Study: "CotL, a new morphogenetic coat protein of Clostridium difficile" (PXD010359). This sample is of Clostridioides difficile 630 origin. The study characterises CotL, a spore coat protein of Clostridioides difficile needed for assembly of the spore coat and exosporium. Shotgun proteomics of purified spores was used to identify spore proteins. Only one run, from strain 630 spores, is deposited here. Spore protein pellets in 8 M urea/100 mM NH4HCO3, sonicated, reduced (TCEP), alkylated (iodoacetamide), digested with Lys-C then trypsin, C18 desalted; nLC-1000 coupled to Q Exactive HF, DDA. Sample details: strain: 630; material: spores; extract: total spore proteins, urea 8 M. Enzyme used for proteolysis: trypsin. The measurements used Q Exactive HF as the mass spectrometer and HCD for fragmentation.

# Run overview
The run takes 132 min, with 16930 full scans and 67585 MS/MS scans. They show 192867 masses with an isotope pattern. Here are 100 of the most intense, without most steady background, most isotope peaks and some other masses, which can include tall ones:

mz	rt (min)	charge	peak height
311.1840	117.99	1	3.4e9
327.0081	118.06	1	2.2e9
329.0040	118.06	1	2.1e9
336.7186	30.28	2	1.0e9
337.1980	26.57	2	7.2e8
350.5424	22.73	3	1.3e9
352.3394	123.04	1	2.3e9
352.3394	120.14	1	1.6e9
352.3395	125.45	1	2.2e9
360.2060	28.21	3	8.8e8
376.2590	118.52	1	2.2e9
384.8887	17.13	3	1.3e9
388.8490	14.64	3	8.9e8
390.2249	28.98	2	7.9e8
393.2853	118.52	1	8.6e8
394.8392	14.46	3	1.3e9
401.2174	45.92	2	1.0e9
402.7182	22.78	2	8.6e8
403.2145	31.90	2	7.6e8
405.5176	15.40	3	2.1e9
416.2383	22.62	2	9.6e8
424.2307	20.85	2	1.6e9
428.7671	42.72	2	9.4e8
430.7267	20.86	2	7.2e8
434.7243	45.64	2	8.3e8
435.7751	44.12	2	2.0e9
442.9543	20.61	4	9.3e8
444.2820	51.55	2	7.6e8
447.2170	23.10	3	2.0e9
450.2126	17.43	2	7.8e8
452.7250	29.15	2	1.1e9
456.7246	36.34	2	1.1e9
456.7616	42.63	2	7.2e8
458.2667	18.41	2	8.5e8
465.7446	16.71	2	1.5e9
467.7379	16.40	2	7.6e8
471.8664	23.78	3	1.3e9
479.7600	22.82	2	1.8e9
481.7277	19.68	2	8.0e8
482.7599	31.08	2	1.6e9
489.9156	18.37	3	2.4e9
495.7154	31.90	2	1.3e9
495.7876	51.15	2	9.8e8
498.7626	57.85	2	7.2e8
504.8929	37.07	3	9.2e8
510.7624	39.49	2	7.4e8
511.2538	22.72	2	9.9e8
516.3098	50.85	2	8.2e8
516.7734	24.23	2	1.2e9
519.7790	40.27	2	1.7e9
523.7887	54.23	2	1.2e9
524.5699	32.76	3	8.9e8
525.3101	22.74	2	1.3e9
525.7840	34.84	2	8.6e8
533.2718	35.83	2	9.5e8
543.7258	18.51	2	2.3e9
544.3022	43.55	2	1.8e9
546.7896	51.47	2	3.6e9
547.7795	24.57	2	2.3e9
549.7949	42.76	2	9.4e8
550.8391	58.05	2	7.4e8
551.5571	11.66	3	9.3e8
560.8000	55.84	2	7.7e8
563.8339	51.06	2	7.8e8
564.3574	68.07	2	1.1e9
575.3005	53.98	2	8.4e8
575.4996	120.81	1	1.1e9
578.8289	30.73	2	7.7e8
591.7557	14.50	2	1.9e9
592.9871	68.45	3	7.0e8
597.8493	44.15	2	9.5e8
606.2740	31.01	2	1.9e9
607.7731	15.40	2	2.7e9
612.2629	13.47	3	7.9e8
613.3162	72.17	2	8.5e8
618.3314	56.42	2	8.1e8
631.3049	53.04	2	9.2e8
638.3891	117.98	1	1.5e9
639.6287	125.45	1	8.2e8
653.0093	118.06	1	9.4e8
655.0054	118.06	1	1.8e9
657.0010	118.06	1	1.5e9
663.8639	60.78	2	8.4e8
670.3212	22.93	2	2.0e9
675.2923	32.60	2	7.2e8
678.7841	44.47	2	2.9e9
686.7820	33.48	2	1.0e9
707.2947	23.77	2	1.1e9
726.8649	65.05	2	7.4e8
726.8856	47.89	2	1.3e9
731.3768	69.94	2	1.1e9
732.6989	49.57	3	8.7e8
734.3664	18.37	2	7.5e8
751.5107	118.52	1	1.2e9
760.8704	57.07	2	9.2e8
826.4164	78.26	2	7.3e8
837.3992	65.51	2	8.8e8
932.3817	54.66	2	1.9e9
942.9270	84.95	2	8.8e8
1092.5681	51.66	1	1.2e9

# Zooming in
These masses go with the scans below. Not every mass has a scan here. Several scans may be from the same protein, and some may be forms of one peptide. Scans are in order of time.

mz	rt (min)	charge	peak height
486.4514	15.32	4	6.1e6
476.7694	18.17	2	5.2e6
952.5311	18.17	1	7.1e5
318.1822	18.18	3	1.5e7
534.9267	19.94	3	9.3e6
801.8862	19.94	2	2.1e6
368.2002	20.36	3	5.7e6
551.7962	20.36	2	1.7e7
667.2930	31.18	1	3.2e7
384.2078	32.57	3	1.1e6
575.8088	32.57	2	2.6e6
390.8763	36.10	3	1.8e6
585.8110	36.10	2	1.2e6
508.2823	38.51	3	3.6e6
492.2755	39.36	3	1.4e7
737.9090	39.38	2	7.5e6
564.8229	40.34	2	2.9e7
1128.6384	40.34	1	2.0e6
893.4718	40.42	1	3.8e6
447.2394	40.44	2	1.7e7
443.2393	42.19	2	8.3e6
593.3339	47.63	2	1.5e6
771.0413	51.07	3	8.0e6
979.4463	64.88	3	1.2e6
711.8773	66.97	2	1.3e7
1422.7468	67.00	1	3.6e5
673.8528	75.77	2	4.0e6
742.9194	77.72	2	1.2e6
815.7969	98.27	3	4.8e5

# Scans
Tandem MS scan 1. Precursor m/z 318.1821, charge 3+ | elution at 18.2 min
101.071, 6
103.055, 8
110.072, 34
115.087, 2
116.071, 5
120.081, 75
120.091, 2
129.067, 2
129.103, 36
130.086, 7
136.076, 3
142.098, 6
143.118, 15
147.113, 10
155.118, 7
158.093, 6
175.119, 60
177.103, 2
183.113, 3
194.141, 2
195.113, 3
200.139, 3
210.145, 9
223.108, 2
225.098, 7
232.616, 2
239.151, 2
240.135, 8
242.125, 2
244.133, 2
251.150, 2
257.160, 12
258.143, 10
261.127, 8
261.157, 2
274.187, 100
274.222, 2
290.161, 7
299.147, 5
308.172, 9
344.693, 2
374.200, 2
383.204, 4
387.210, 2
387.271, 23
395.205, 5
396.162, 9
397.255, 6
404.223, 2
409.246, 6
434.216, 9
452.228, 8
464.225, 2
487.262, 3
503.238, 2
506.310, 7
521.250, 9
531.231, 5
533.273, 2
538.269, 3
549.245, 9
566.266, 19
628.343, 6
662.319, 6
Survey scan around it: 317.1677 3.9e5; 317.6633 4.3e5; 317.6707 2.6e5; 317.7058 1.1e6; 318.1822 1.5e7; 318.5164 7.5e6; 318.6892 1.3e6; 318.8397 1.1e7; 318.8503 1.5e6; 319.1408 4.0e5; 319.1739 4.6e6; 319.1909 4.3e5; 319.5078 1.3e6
Leading candidate: GIHSGNIVR, confident, 99%
From: Alanine--tRNA ligase (alaS, Q18BE7)
Assigned peaks: 110.072 immonium H, 143.118 a2, 158.093 y1-NH3, 175.119 y1, 194.141 y3^2, 225.098 internal-HS, 251.150 internal-IH, 257.160 y2-NH3, 274.187 y2, 290.161 b3-H2O, 308.172 b3, 383.204 y7-NH3^2, 387.271 y3, 395.205 b4, 396.162 internal-HSGN, 434.216 b5-H2O, 452.228 b5, 549.245 b6-NH3, 566.266 b6, 628.343 y6-NH3, 662.319 b7-NH3

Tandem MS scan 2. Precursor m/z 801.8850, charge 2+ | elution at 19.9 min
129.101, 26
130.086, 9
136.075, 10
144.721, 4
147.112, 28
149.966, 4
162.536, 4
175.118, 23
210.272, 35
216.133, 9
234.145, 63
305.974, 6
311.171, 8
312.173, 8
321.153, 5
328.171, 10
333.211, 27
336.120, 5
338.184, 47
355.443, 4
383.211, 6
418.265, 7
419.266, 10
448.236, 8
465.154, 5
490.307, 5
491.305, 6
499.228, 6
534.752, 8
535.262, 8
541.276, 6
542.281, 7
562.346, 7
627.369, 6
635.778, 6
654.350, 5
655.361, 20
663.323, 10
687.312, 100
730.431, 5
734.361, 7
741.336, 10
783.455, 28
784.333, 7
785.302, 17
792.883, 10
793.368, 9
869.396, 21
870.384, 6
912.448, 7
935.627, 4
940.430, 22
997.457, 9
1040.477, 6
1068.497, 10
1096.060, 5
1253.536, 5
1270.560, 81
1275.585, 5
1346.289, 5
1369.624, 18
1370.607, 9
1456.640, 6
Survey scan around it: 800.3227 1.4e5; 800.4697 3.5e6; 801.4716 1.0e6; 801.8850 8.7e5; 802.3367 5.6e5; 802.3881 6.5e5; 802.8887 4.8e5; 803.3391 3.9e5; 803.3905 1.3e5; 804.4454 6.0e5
Leading candidate: GGGRPNMAQAGASDVSK, confident, 99%
From: Alanine--tRNA ligase (alaS, Q18BE7)
Assigned peaks: 129.101 y1-H2O, 130.086 y1-NH3, 147.112 y1, 216.133 y2-H2O, 234.145 y2, 328.171 b4, 333.211 y3, 448.236 y4, 499.228 b11^2, 534.752 b12^2, 535.262 y5, 635.778 b14^2, 663.323 y7, 734.361 y8, 741.336 b8, 792.883 prec-H2O^2, 793.368 prec-NH3^2, 869.396 b9, 940.430 b10, 997.457 b11, 1068.497 b12, 1253.536 b14-NH3, 1270.560 b14, 1275.585 y13, 1369.624 b15, 1456.640 b16

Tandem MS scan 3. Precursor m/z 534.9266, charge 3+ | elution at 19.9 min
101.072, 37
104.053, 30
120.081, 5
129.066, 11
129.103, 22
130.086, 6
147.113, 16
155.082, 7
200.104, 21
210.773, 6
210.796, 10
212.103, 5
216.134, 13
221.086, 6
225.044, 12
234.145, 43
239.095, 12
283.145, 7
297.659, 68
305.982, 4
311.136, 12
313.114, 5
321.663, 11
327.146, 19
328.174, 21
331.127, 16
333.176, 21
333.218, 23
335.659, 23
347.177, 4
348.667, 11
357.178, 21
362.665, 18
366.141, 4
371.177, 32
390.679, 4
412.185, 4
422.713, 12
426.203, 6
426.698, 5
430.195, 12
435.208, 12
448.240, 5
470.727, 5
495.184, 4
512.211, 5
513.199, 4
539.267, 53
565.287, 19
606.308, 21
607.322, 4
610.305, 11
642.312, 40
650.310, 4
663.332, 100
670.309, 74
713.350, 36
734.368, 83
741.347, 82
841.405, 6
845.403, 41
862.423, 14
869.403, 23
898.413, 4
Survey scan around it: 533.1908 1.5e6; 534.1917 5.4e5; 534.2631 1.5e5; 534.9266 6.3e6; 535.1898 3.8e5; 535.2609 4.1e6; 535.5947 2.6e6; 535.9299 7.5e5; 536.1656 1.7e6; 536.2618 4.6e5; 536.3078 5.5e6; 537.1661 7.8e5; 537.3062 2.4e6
The same neutral mass as scan 2, at another charge and at about the same time. Shared peaks include scan 2's b8, b9, y1, y2, y3, y4, y7 and y8.
Leading candidate: GGGRPNMAQAGASDVSK, confident, 99%
From: Alanine--tRNA ligase (alaS, Q18BE7)
Assigned peaks: 101.072 immonium Q, 104.053 immonium M, 129.066 internal-AG, 129.103 y1-H2O, 130.086 y1-NH3, 147.113 y1, 200.104 internal-AQ, 212.103 internal-PN, 216.134 y2-H2O, 234.145 y2, 327.146 b7-NH3^2, 328.174 b4, 331.127 internal-GASD, 333.218 y3, 335.659 b7^2, 362.665 b8-NH3^2, 371.177 b8^2, 422.713 y9-H2O^2, 426.203 b9-H2O^2, 426.698 b9-NH3^2, 435.208 b9^2, 448.240 y4, 470.727 b10^2, 539.267 b6, 606.308 y6, 642.312 a7, 663.332 y7, 670.309 b7, 713.350 a8, 734.368 y8, 741.347 b8, 845.403 y9-NH3, 862.423 y9, 869.403 b9

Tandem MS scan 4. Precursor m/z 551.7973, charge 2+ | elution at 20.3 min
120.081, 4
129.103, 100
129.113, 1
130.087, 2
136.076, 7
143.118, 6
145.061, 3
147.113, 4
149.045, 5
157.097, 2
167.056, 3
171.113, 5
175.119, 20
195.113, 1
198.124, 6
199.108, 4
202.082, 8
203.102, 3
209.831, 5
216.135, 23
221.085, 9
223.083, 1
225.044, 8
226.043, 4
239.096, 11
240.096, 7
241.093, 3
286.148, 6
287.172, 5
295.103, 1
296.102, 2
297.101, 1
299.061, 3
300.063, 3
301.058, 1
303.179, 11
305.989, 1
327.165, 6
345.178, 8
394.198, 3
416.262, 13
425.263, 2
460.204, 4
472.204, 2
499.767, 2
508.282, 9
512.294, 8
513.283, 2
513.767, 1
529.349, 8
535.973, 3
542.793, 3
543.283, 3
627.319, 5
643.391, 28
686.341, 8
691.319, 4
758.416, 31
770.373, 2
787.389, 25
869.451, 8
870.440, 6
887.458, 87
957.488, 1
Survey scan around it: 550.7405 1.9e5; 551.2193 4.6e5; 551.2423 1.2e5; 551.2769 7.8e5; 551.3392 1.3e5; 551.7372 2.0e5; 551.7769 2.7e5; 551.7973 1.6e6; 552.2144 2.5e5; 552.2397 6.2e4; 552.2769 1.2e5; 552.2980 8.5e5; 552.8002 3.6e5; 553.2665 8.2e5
Leading candidate: SKEDNLIQR, confident, 99%
From: Alanine--tRNA ligase (alaS, Q18BE7)
Assigned peaks: 129.113 immonium R, 175.119 y1, 198.124 b2-H2O, 199.108 b2-NH3, 216.135 b2, 303.179 y2, 327.165 b3-H2O, 345.178 b3, 416.262 y3, 460.204 b4, 472.204 internal-EDNL, 499.767 y8-NH3^2, 508.282 y8^2, 529.349 y4, 542.793 prec-H2O^2, 543.283 prec-NH3^2, 643.391 y5, 758.416 y6, 869.451 y7-H2O, 870.440 y7-NH3, 887.458 y7

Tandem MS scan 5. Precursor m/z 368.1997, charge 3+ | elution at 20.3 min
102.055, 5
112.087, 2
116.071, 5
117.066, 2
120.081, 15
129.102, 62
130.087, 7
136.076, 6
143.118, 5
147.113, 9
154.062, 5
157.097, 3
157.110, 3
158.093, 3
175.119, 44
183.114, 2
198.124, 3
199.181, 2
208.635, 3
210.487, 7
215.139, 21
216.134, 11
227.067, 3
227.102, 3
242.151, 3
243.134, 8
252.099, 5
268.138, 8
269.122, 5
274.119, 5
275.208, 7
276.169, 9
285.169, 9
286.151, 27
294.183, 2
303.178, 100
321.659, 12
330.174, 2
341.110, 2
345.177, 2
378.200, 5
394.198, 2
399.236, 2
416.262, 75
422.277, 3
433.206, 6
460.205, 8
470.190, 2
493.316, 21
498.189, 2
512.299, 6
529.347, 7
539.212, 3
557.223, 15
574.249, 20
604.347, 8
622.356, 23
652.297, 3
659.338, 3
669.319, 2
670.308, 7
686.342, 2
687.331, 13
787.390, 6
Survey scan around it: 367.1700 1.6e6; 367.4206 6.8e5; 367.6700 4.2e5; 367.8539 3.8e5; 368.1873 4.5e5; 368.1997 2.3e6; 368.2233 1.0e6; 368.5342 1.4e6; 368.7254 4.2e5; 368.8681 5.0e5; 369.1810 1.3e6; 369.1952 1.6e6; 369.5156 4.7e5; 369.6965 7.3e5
Same neutral mass as scan 4, at another charge and at about the same time. Shared peaks include that scan's b2, b3, b4, y1, y2, y3 and y4.
Leading candidate: SKEDNLIQR, probable, 95%
From: Alanine--tRNA ligase (alaS, Q18BE7)
Assigned peaks: 102.055 immonium E, 112.087 immonium R-NH3, 157.110 y1-H2O, 158.093 y1-NH3, 175.119 y1, 198.124 b2-H2O, 208.635 y3^2, 216.134 b2, 242.151 internal-IQ, 285.169 y2-H2O, 286.151 y2-NH3, 303.178 y2, 345.177 b3, 399.236 y3-NH3, 416.262 y3, 460.205 b4, 529.347 y4, 557.223 b5-NH3, 574.249 b5, 659.338 a6, 669.319 b6-H2O, 670.308 b6-NH3, 687.331 b6

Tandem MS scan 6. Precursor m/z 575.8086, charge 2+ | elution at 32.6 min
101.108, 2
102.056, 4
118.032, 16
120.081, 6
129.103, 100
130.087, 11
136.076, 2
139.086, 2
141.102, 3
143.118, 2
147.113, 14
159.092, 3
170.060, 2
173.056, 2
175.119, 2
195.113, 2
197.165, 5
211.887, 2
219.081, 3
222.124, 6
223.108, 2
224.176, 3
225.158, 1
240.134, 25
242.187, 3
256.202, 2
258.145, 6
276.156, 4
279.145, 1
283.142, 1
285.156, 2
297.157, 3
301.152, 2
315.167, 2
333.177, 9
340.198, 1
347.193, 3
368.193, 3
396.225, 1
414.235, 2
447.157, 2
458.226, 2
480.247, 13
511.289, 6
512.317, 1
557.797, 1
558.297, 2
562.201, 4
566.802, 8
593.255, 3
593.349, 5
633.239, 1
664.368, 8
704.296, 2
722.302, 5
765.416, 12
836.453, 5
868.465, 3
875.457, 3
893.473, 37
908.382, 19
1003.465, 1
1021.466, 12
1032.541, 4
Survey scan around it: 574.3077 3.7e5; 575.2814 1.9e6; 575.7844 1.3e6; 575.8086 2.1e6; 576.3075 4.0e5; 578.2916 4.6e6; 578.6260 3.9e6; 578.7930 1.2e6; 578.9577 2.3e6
Leading candidate: EKGATALFGEK, confident, 99%
From: Alanine--tRNA ligase (alaS, Q18BE7)
Assigned peaks: 101.108 immonium K, 102.056 a1, 120.081 immonium F, 129.103 y1-H2O, 130.087 y1-NH3, 147.113 y1, 240.134 b2-H2O, 258.145 b2, 276.156 y2, 297.157 b3-H2O, 301.152 internal-GATA, 315.167 b3, 333.177 y3, 368.193 b4-H2O, 480.247 y4, 511.289 y10^2, 566.802 prec-H2O^2, 664.368 y6, 765.416 y7, 836.453 y8, 875.457 b9, 893.473 y9

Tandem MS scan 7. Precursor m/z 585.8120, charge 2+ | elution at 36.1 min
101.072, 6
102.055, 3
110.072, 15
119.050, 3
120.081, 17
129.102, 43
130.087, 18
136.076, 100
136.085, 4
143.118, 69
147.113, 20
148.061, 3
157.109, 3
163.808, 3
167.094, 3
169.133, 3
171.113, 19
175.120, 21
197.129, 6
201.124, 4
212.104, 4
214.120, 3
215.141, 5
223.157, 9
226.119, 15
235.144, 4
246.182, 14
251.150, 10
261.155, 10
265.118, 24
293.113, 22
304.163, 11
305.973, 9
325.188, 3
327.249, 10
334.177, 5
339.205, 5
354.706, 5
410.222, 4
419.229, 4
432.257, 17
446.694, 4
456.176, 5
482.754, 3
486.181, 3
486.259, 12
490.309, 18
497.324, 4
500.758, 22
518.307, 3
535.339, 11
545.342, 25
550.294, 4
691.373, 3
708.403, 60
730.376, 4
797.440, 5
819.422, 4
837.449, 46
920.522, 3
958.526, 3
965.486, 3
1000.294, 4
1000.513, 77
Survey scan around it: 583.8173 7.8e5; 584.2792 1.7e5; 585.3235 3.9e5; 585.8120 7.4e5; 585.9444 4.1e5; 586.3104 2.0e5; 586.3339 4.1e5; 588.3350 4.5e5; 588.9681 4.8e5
Leading candidate: AVYEYLKER, confident, 99%
From: Alanine--tRNA ligase (alaS, Q18BE7)
Assigned peaks: 102.055 immonium E, 136.076 immonium Y, 143.118 a2, 157.109 y1-H2O, 171.113 b2, 175.120 y1, 265.118 internal-YE-CO, 293.113 internal-YE, 304.163 y2, 334.177 b3, 354.706 y5^2, 410.222 y6-H2O^2, 419.229 y6^2, 432.257 y3, 456.176 internal-YEY, 500.758 y7^2, 545.342 y4, 550.294 y8^2, 691.373 y5-NH3, 708.403 y5, 837.449 y6, 1000.513 y7

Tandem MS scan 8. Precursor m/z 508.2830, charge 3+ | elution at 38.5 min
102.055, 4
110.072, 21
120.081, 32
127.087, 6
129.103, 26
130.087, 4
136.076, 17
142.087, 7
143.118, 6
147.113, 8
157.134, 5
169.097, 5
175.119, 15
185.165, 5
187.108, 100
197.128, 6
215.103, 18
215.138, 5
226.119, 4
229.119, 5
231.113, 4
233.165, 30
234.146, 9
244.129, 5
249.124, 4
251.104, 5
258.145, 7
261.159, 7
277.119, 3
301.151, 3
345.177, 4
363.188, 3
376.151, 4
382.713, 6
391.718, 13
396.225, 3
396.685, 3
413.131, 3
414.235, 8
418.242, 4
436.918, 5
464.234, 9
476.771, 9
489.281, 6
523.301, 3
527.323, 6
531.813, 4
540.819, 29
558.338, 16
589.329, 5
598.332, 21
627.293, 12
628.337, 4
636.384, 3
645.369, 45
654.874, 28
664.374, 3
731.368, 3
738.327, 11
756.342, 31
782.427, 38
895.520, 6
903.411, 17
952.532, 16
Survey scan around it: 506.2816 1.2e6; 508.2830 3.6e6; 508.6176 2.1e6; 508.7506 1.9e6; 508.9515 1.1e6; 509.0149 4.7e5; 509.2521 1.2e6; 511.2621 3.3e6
Leading candidate: DVLDKGIHSGNIVR, confident, 99%
From: Alanine--tRNA ligase (alaS, Q18BE7)
Assigned peaks: 110.072 immonium H, 175.119 y1, 187.108 a2, 215.103 b2, 229.119 internal-LD, 244.129 internal-DK, 301.151 internal-DKG, 382.713 y7-H2O^2, 391.718 y7^2, 414.235 internal-LDKG, 436.918 y12^3, 476.771 y9^2, 531.813 y10-H2O^2, 540.819 y10^2, 558.338 y5, 589.329 y11-H2O^2, 598.332 y11^2, 628.337 b6, 645.369 y6, 654.874 y12^2, 782.427 y7, 895.520 y8, 952.532 y9
Another precursor seems to contribute: LFEYTESK (2+, m/z 508.75): 147.113 y1, 234.146 y2, 261.159 b2, 363.188 y3, 464.234 y4, 756.342 y6, 903.411 y7

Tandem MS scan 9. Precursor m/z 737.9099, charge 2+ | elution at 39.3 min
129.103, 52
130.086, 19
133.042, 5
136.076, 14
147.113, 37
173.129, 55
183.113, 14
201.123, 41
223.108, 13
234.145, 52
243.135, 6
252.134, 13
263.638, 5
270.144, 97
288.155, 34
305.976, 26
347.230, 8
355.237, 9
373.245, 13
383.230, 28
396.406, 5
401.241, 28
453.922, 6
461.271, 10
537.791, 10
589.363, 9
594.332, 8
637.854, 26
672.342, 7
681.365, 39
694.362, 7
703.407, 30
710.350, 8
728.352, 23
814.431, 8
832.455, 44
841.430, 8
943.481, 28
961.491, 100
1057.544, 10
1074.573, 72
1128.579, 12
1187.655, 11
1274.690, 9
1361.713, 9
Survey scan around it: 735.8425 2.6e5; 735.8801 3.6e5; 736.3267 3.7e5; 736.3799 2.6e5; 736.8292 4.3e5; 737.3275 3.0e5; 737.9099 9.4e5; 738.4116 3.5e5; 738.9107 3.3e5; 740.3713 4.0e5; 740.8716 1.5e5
Leading candidate: ISSLLEENKNLSK, confident, 99%
From: Alanine--tRNA ligase (alaS, Q18BE7)
Assigned peaks: 129.103 y1-H2O, 130.086 y1-NH3, 147.113 y1, 173.129 a2, 183.113 b2-H2O, 201.123 b2, 234.145 y2, 243.135 internal-LE, 270.144 b3-H2O, 288.155 b3, 347.230 y3, 373.245 a4, 383.230 b4-H2O, 401.241 b4, 461.271 y4, 537.791 y9^2, 589.363 y5, 594.332 y10^2, 637.854 y11^2, 681.365 y12^2, 703.407 y6, 814.431 y7-H2O, 832.455 y7, 943.481 y8-H2O, 961.491 y8, 1057.544 y9-NH3, 1074.573 y9, 1128.579 b10, 1187.655 y10, 1274.690 y11, 1361.713 y12

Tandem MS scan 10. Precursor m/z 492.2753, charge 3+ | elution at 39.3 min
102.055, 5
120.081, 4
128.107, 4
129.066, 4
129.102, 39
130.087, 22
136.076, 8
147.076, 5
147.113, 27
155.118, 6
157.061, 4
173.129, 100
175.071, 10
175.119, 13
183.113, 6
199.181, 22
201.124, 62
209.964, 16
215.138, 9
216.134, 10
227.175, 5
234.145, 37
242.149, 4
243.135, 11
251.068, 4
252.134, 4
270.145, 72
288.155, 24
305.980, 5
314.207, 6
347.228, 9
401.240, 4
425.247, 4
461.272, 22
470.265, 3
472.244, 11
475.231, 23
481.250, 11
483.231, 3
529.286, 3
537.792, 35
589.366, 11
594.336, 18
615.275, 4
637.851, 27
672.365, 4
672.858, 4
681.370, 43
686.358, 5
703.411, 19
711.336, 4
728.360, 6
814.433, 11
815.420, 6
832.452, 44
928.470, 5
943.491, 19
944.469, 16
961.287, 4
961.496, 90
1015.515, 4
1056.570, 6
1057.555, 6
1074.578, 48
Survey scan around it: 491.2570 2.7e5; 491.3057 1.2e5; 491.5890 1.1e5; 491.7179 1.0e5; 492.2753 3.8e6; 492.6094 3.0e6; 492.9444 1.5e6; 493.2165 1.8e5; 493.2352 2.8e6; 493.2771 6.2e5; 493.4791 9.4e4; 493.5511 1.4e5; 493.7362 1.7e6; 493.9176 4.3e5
The same neutral mass as scan 9, in a different charge state and at about the same time. The peaks in common include that scan's y6, y7, y8, y9, y9^2, y10^2, y11^2 and y12^2.
Leading candidate: ISSLLEENKNLSK, confident, 99%
From: Alanine--tRNA ligase (alaS, Q18BE7)
Assigned peaks: 102.055 immonium E, 129.102 y1-H2O, 130.087 y1-NH3, 147.076 internal-SS-CO, 147.113 y1, 157.061 internal-SS-H2O, 173.129 a2, 175.071 internal-SS, 183.113 b2-H2O, 199.181 internal-LL-CO, 201.124 b2, 215.138 internal-LE-CO, 216.134 y2-H2O, 227.175 internal-LL, 234.145 y2, 243.135 internal-LE, 270.145 b3-H2O, 288.155 b3, 314.207 internal-SLL, 347.228 y3, 401.240 b4, 461.272 y4, 472.244 y8-H2O^2, 481.250 y8^2, 537.792 y9^2, 589.366 y5, 594.336 y10^2, 637.851 y11^2, 672.365 y12-H2O^2, 672.858 y12-NH3^2, 681.370 y12^2, 703.411 y6, 815.420 y7-NH3, 832.452 y7, 943.491 y8-H2O, 944.469 y8-NH3, 961.496 y8, 1056.570 y9-H2O, 1057.555 y9-NH3, 1074.578 y9

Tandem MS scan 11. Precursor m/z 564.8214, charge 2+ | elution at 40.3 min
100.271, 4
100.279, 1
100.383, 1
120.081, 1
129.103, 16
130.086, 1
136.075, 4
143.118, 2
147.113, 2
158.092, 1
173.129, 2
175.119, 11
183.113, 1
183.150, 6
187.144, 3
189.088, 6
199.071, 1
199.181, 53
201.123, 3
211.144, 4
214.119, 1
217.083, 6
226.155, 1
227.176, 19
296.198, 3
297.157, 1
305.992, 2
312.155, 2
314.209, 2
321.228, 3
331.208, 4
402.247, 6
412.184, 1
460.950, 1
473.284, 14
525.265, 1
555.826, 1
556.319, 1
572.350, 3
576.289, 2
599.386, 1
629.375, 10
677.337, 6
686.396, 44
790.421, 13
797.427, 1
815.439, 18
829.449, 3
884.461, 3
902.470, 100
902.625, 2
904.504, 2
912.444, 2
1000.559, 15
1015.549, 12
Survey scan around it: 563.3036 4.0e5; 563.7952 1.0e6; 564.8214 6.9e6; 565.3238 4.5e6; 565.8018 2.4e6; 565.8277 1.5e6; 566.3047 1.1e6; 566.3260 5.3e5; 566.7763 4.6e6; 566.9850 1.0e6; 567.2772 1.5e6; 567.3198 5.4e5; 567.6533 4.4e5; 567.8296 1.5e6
Leading candidate: ILSEGGVAAGVR, confident, 99%
From: Alanine--tRNA ligase (alaS, Q18BE7)
Assigned peaks: 158.092 y1-NH3, 173.129 internal-LS-CO, 175.119 y1, 183.113 internal-LS-H2O, 189.088 internal-SE-CO, 199.071 internal-SE-H2O, 199.181 a2, 201.123 internal-LS, 214.119 internal-GGV, 217.083 internal-SE, 227.176 b2, 296.198 b3-H2O, 314.209 b3, 331.208 y3, 402.247 y4, 473.284 y5, 572.350 y6, 629.375 y7, 686.396 y8, 797.427 y9-H2O, 815.439 y9, 884.461 y10-H2O, 902.470 y10, 1015.549 y11

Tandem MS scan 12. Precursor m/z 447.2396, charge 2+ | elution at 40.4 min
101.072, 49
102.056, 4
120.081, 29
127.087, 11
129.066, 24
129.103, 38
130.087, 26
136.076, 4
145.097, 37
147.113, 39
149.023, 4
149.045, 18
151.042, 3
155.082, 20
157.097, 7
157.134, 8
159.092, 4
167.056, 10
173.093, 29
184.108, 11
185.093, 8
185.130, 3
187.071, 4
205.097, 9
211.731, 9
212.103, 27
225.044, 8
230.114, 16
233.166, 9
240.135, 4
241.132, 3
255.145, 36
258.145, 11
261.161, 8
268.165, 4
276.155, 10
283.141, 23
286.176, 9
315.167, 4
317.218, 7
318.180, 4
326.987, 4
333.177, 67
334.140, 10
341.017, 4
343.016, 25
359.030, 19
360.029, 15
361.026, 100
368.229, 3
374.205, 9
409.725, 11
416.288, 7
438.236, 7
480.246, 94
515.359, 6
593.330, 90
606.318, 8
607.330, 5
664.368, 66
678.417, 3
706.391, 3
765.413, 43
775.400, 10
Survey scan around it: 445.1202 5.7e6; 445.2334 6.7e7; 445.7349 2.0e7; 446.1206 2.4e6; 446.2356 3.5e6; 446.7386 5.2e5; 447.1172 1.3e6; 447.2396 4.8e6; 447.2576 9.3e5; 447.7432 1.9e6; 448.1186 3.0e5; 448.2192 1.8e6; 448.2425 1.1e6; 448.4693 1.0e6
Against scan 6, the neutral mass is about 257.14 Da lighter. The peaks in common include that scan's y1, y2, y3, y4, y6 and y7.
Leading candidate: GATALFGEK, confident, 99%
From: Alanine--tRNA ligase (alaS, Q18BE7)
Assigned peaks: 101.072 a2, 102.056 immonium E, 120.081 immonium F, 129.066 b2, 129.103 y1-H2O, 130.087 y1-NH3, 145.097 internal-AT-CO, 147.113 y1, 155.082 internal-AT-H2O, 157.134 internal-AL-CO, 173.093 internal-AT, 185.130 internal-AL, 187.071 internal-GE, 205.097 internal-FG, 212.103 b3-H2O, 230.114 b3, 233.166 internal-LF-CO, 258.145 y2-H2O, 261.161 internal-LF, 268.165 internal-TAL-H2O, 276.155 y2, 283.141 b4-H2O, 286.176 internal-TAL, 315.167 y3-H2O, 318.180 internal-LFG, 333.177 y3, 334.140 internal-FGE, 374.205 y7-H2O^2, 409.725 y8-H2O^2, 438.236 prec-H2O^2, 480.246 y4, 593.330 y5, 664.368 y6, 765.413 y7
Another precursor seems to contribute: NTYVVGIK (2+, m/z 447.26): 317.218 y3, 416.288 y4, 515.359 y5, 678.417 y6

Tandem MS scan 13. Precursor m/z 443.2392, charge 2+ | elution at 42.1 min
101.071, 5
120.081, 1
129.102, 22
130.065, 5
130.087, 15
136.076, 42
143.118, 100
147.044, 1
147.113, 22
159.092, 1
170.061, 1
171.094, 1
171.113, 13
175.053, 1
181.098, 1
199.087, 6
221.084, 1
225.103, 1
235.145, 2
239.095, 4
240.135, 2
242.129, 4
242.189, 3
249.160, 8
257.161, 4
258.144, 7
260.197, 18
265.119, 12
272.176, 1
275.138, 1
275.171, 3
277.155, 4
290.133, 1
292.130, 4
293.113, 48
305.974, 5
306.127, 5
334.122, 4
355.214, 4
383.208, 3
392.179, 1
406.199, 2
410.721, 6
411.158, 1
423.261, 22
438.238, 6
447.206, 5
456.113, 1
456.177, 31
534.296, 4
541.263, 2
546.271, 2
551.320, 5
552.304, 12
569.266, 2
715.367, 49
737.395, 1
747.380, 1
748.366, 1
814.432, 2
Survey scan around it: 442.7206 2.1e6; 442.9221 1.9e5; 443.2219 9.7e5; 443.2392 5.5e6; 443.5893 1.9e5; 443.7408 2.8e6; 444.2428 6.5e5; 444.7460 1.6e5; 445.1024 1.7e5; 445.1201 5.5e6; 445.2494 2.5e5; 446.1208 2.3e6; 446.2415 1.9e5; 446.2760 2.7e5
Relative to scan 7, this peptide measures about 285.15 Da lighter. Shared peaks include scan 7's b2. Shifted by that mass: that scan's y3 to 147.113 (y1 here), y4 to 260.197 (y2 here), y5 to 423.261 (y3 here), y6 to 552.304 (y4 here), y7 to 715.367 (y5 here).
Leading candidate: AVYEYLK, confident, 99%
From: Alanine--tRNA ligase (alaS, Q18BE7)
Assigned peaks: 129.102 y1-H2O, 130.087 y1-NH3, 136.076 immonium Y, 143.118 a2, 147.113 y1, 171.113 b2, 242.189 y2-H2O, 249.160 internal-YL-CO, 260.197 y2, 265.119 internal-YE-CO, 277.155 internal-YL, 293.113 internal-YE, 392.179 internal-VYE, 406.199 internal-EYL, 423.261 y3, 456.177 internal-YEY, 534.296 y4-H2O, 552.304 y4, 715.367 y5, 814.432 y6

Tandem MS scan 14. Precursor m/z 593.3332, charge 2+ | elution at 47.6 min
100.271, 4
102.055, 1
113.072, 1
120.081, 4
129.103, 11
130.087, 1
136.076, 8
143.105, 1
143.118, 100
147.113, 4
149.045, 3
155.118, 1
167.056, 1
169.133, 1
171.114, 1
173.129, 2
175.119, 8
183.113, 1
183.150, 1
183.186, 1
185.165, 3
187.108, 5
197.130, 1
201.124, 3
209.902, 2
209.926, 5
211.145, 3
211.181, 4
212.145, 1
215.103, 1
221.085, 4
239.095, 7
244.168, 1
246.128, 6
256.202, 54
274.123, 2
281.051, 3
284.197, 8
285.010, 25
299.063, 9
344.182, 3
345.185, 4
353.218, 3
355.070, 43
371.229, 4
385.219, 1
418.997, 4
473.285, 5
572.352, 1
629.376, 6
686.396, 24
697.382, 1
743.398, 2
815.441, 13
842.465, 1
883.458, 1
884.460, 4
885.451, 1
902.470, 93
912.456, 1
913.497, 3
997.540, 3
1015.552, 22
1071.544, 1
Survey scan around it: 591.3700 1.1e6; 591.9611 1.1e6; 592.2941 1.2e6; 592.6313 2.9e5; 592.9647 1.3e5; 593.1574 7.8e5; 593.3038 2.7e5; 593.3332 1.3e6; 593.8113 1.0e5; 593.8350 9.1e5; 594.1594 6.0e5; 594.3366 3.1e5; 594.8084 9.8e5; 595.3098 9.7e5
Compared with scan 11, this peptide measures about 57.02 Da heavier. The peaks in common include that scan's y1, y5, y6, y7, y8, y9, y10 and y11. Moved by the same mass: that scan's b2 to 284.197, b3 to 371.229.
Leading candidate: [Carbamidomethyl]-ILSEGGVAAGVR, probable, 85%
From: Alanine--tRNA ligase (alaS, Q18BE7)
Assigned peaks: 102.055 immonium E, 143.118 a1, 171.114 b1, 173.129 internal-LS-CO, 175.119 y1, 183.113 internal-LS-H2O, 201.124 internal-LS, 256.202 a2, 284.197 b2, 353.218 b3-H2O, 371.229 b3, 385.219 y4-NH3, 473.285 y5, 572.352 y6, 629.376 y7, 686.396 y8, 815.441 y9, 884.460 y10-H2O, 885.451 y10-NH3, 902.470 y10, 997.540 y11-H2O, 1015.552 y11

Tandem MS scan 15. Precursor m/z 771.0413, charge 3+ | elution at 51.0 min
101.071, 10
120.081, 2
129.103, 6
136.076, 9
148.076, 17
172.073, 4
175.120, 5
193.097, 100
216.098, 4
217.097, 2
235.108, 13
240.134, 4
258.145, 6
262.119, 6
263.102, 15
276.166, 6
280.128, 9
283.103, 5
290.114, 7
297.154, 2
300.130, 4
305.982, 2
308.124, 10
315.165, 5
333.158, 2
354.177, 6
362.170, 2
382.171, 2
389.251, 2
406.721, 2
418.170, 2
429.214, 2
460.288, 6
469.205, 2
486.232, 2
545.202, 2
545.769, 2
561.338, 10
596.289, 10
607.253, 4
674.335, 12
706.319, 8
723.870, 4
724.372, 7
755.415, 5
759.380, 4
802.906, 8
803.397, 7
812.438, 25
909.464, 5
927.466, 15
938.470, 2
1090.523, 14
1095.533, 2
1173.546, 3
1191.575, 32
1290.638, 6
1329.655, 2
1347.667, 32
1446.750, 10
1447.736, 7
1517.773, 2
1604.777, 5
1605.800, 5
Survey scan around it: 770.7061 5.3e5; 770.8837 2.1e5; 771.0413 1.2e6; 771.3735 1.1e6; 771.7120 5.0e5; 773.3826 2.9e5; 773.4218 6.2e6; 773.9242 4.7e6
Leading candidate: unidentified

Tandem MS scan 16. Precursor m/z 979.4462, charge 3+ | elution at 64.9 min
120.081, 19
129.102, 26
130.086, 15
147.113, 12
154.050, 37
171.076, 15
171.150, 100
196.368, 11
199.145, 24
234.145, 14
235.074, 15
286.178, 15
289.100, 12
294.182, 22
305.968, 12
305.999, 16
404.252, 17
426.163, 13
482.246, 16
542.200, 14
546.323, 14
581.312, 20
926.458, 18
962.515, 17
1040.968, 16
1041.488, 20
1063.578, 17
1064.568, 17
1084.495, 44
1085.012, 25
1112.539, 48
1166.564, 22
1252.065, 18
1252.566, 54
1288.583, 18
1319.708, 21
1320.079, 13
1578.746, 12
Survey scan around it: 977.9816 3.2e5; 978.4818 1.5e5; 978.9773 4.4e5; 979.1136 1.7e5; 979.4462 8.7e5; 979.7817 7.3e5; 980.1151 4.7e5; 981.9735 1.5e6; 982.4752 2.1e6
Leading candidate: VVSM[Oxidation]GDYSTELC[Carbamidomethyl]GGTHLTNTSQVGMFK picked at isotope +1, likely, 75%; or VVSM[Oxidation]GDYSTELC[Carbamidomethyl]GGTHLTN[Deamidated]TSQVGMFK, unlikely, 10%
The 1 Da shift has two readings: isotope or deamidation.
From: Alanine--tRNA ligase (alaS, Q18BE7)
Assigned peaks (top candidate): 120.081 immonium F, 129.102 y1-H2O, 130.086 y1-NH3, 147.113 y1, 171.150 a2, 199.145 b2, 235.074 internal-SM[Oxidation], 286.178 b3, 294.182 y2, 482.246 y4, 581.312 y5, 1084.495 y20^2, 1112.539 y10, 1252.065 y23^2, 1252.566 y23^2 M+1

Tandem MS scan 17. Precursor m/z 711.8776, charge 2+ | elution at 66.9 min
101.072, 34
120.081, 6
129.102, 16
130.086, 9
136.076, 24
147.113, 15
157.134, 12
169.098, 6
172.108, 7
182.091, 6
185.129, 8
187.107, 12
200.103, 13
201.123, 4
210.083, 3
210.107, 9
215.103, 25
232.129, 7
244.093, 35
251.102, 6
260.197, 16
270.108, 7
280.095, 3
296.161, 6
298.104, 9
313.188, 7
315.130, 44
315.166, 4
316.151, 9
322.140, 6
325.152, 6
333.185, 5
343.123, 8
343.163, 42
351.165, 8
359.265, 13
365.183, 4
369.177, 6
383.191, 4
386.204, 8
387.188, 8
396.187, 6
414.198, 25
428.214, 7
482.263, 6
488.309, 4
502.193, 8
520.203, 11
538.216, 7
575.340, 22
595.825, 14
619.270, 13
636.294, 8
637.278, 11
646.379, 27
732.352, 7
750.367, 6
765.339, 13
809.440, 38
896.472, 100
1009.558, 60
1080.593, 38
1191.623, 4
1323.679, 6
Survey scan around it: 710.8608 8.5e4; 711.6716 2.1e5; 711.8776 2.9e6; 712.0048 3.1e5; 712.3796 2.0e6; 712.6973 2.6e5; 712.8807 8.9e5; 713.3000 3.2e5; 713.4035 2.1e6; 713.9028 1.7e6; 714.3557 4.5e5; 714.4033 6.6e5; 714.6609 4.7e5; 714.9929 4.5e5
Leading candidate: VDQALSYASEVIK, confident, 99%
From: Alanine--tRNA ligase (alaS, Q18BE7)
Assigned peaks: 101.072 immonium Q, 129.102 y1-H2O, 130.086 y1-NH3, 136.076 immonium Y, 147.113 y1, 157.134 internal-AL-CO, 172.108 internal-QA-CO, 185.129 internal-AL, 187.107 a2, 200.103 internal-QA, 201.123 internal-LS, 215.103 b2, 244.093 internal-DQ, 251.102 internal-SY, 260.197 y2, 313.188 internal-QAL, 315.130 internal-DQA, 315.166 a3, 316.151 internal-SEV, 322.140 internal-SYA, 325.152 b3-H2O, 343.163 b3, 359.265 y3, 386.204 a4, 387.188 internal-ASEV, 396.187 b4-H2O, 414.198 b4, 428.214 internal-DQAL, 488.309 y4, 575.340 y5, 595.825 y11-H2O^2, 646.379 y6, 809.440 y7, 896.472 y8, 1009.558 y9, 1080.593 y10, 1191.623 y11-NH3, 1323.679 y12

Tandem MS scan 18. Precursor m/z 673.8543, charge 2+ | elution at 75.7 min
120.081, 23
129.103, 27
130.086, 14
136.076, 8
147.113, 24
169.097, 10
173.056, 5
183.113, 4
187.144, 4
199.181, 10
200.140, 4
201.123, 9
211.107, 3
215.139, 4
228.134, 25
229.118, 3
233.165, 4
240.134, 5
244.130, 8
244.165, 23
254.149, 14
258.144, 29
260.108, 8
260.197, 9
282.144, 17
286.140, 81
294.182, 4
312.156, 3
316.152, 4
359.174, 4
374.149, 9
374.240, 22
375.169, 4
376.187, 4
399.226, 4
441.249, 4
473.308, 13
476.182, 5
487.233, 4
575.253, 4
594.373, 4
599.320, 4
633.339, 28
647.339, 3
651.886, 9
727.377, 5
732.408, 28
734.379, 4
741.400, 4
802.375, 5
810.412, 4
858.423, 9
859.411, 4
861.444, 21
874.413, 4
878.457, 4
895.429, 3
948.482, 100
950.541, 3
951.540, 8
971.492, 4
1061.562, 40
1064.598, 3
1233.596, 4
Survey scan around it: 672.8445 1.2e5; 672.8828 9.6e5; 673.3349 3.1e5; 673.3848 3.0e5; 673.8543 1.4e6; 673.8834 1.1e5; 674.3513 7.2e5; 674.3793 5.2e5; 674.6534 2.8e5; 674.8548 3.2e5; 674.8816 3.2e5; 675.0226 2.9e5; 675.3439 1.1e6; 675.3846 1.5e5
Leading candidate: DGIISEVC[Carbamidomethyl]VNLK, confident, 99%
From: Alanine--tRNA ligase (alaS, Q18BE7)
Assigned peaks: 129.103 y1-H2O, 130.086 y1-NH3, 147.113 y1, 173.056 b2, 183.113 internal-IS-H2O, 200.140 internal-NL-CO, 201.123 internal-IS, 211.107 internal-EV-H2O, 228.134 internal-NL, 229.118 internal-EV, 258.144 a3, 260.108 internal-VC[Carbamidomethyl], 260.197 y2, 286.140 b3, 316.152 internal-SEV, 359.174 internal-VC[Carbamidomethyl]V, 374.149 internal-C[Carbamidomethyl]VN, 374.240 y3, 399.226 b4, 473.308 y4, 476.182 internal-SEVC[Carbamidomethyl], 487.233 internal-C[Carbamidomethyl]VNL, 633.339 y5, 732.408 y6, 861.444 y7, 948.482 y8, 1061.562 y9

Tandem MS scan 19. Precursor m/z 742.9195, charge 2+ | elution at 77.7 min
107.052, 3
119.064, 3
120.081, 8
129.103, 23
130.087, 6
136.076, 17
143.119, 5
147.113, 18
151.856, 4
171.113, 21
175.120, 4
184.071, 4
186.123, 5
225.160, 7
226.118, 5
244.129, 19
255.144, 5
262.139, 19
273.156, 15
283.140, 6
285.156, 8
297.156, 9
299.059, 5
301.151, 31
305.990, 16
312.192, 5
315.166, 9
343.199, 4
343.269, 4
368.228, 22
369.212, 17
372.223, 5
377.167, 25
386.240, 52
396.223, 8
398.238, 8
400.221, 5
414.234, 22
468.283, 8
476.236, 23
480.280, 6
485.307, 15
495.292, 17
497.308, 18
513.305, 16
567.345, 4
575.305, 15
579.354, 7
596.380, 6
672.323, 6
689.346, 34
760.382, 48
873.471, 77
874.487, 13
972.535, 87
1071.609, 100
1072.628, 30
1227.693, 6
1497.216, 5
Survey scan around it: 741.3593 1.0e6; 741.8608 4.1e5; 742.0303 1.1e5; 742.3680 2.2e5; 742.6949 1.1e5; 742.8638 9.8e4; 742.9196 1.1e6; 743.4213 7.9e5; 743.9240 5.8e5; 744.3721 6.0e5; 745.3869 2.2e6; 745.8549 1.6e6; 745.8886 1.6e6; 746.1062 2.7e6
Leading candidate: LGSGVVVLANVVDDK, confident, 99%
From: Alanine--tRNA ligase (alaS, Q18BE7)
Assigned peaks: 129.103 y1-H2O, 130.087 y1-NH3, 143.119 a2, 147.113 y1, 171.113 b2, 244.129 y2-H2O, 262.139 y2, 285.156 internal-ANV, 297.156 b4-H2O, 301.151 internal-GSGV, 315.166 b4, 343.199 internal-SGVV, 377.167 y3, 386.240 a5, 396.223 b5-H2O, 398.238 internal-VLAN, 414.234 b5, 476.236 y4, 485.307 a6, 495.292 b6-H2O, 513.305 b6, 575.305 y5, 672.323 y6-NH3, 689.346 y6, 760.382 y7, 873.471 y8, 972.535 y9, 1071.609 y10, 1227.693 y12

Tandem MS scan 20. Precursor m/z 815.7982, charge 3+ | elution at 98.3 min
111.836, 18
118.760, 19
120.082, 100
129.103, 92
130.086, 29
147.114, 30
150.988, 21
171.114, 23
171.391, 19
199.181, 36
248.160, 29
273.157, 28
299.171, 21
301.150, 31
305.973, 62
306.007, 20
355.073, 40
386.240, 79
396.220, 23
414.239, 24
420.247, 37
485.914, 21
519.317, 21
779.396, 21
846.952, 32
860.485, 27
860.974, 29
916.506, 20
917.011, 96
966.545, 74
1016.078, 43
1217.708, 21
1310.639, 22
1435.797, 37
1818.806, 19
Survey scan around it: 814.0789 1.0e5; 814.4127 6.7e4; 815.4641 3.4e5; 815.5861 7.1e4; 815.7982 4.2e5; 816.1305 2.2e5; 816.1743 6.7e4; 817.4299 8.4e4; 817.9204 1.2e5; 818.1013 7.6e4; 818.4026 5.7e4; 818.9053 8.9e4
Leading candidate: LGSGVVVLANVVDDKVNFVVTATK picked at isotope +1, probable, 90%
From: Alanine--tRNA ligase (alaS, Q18BE7)
Assigned peaks: 120.082 immonium F, 129.103 y1-H2O, 130.086 y1-NH3, 147.114 y1, 171.114 b2, 248.160 y2, 299.171 internal-LAN, 301.150 internal-GSGV, 386.240 a5, 396.220 b5-H2O, 414.239 b5, 420.247 y4, 519.317 y5, 917.011 y17^2, 966.545 y18^2, 1016.078 y19^2, 1435.797 y13

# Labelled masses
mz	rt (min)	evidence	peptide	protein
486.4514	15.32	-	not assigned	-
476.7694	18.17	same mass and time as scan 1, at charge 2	GIHSGNIVR	alaS
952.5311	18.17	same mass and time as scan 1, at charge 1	GIHSGNIVR	alaS
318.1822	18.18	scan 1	GIHSGNIVR	alaS
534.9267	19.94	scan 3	GGGRPNMAQAGASDVSK	alaS
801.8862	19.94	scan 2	GGGRPNMAQAGASDVSK	alaS
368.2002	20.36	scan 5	SKEDNLIQR	alaS
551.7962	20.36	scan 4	SKEDNLIQR	alaS
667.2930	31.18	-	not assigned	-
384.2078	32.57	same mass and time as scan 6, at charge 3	EKGATALFGEK	alaS
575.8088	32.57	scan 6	EKGATALFGEK	alaS
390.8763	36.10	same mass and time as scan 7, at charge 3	AVYEYLKER	alaS
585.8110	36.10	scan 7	AVYEYLKER	alaS
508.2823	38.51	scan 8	DVLDKGIHSGNIVR	alaS
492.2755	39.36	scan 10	ISSLLEENKNLSK	alaS
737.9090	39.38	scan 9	ISSLLEENKNLSK	alaS
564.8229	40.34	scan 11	ILSEGGVAAGVR	alaS
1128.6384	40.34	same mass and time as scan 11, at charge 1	ILSEGGVAAGVR	alaS
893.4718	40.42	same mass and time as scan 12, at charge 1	GATALFGEK	alaS
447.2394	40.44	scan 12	GATALFGEK	alaS
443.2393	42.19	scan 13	AVYEYLK	alaS
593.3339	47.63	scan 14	[Carbamidomethyl]-ILSEGGVAAGVR	alaS
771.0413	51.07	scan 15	not assigned	-
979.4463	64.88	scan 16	VVSM[Oxidation]GDYSTELC[Carbamidomethyl]GGTHLTNTSQVGMFK picked at isotope +1 (uncertain)	alaS
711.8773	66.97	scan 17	VDQALSYASEVIK	alaS
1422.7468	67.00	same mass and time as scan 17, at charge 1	VDQALSYASEVIK	alaS
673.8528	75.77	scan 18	DGIISEVC[Carbamidomethyl]VNLK	alaS
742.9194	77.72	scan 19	LGSGVVVLANVVDDK	alaS
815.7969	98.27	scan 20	LGSGVVVLANVVDDKVNFVVTATK picked at isotope +1	alaS

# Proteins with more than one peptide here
- Scans 1, 2, 3, 4, 5, 6, 7, 8, 9, 10, 11, 12, 13, 14, 16, 17, 18, 19 and 20: 15 peptides of Alanine--tRNA ligase (alaS, Q18BE7). These scans cover residues 640-650, 657-695, 704-746, 799-836 and 846-875 of its 879 residues.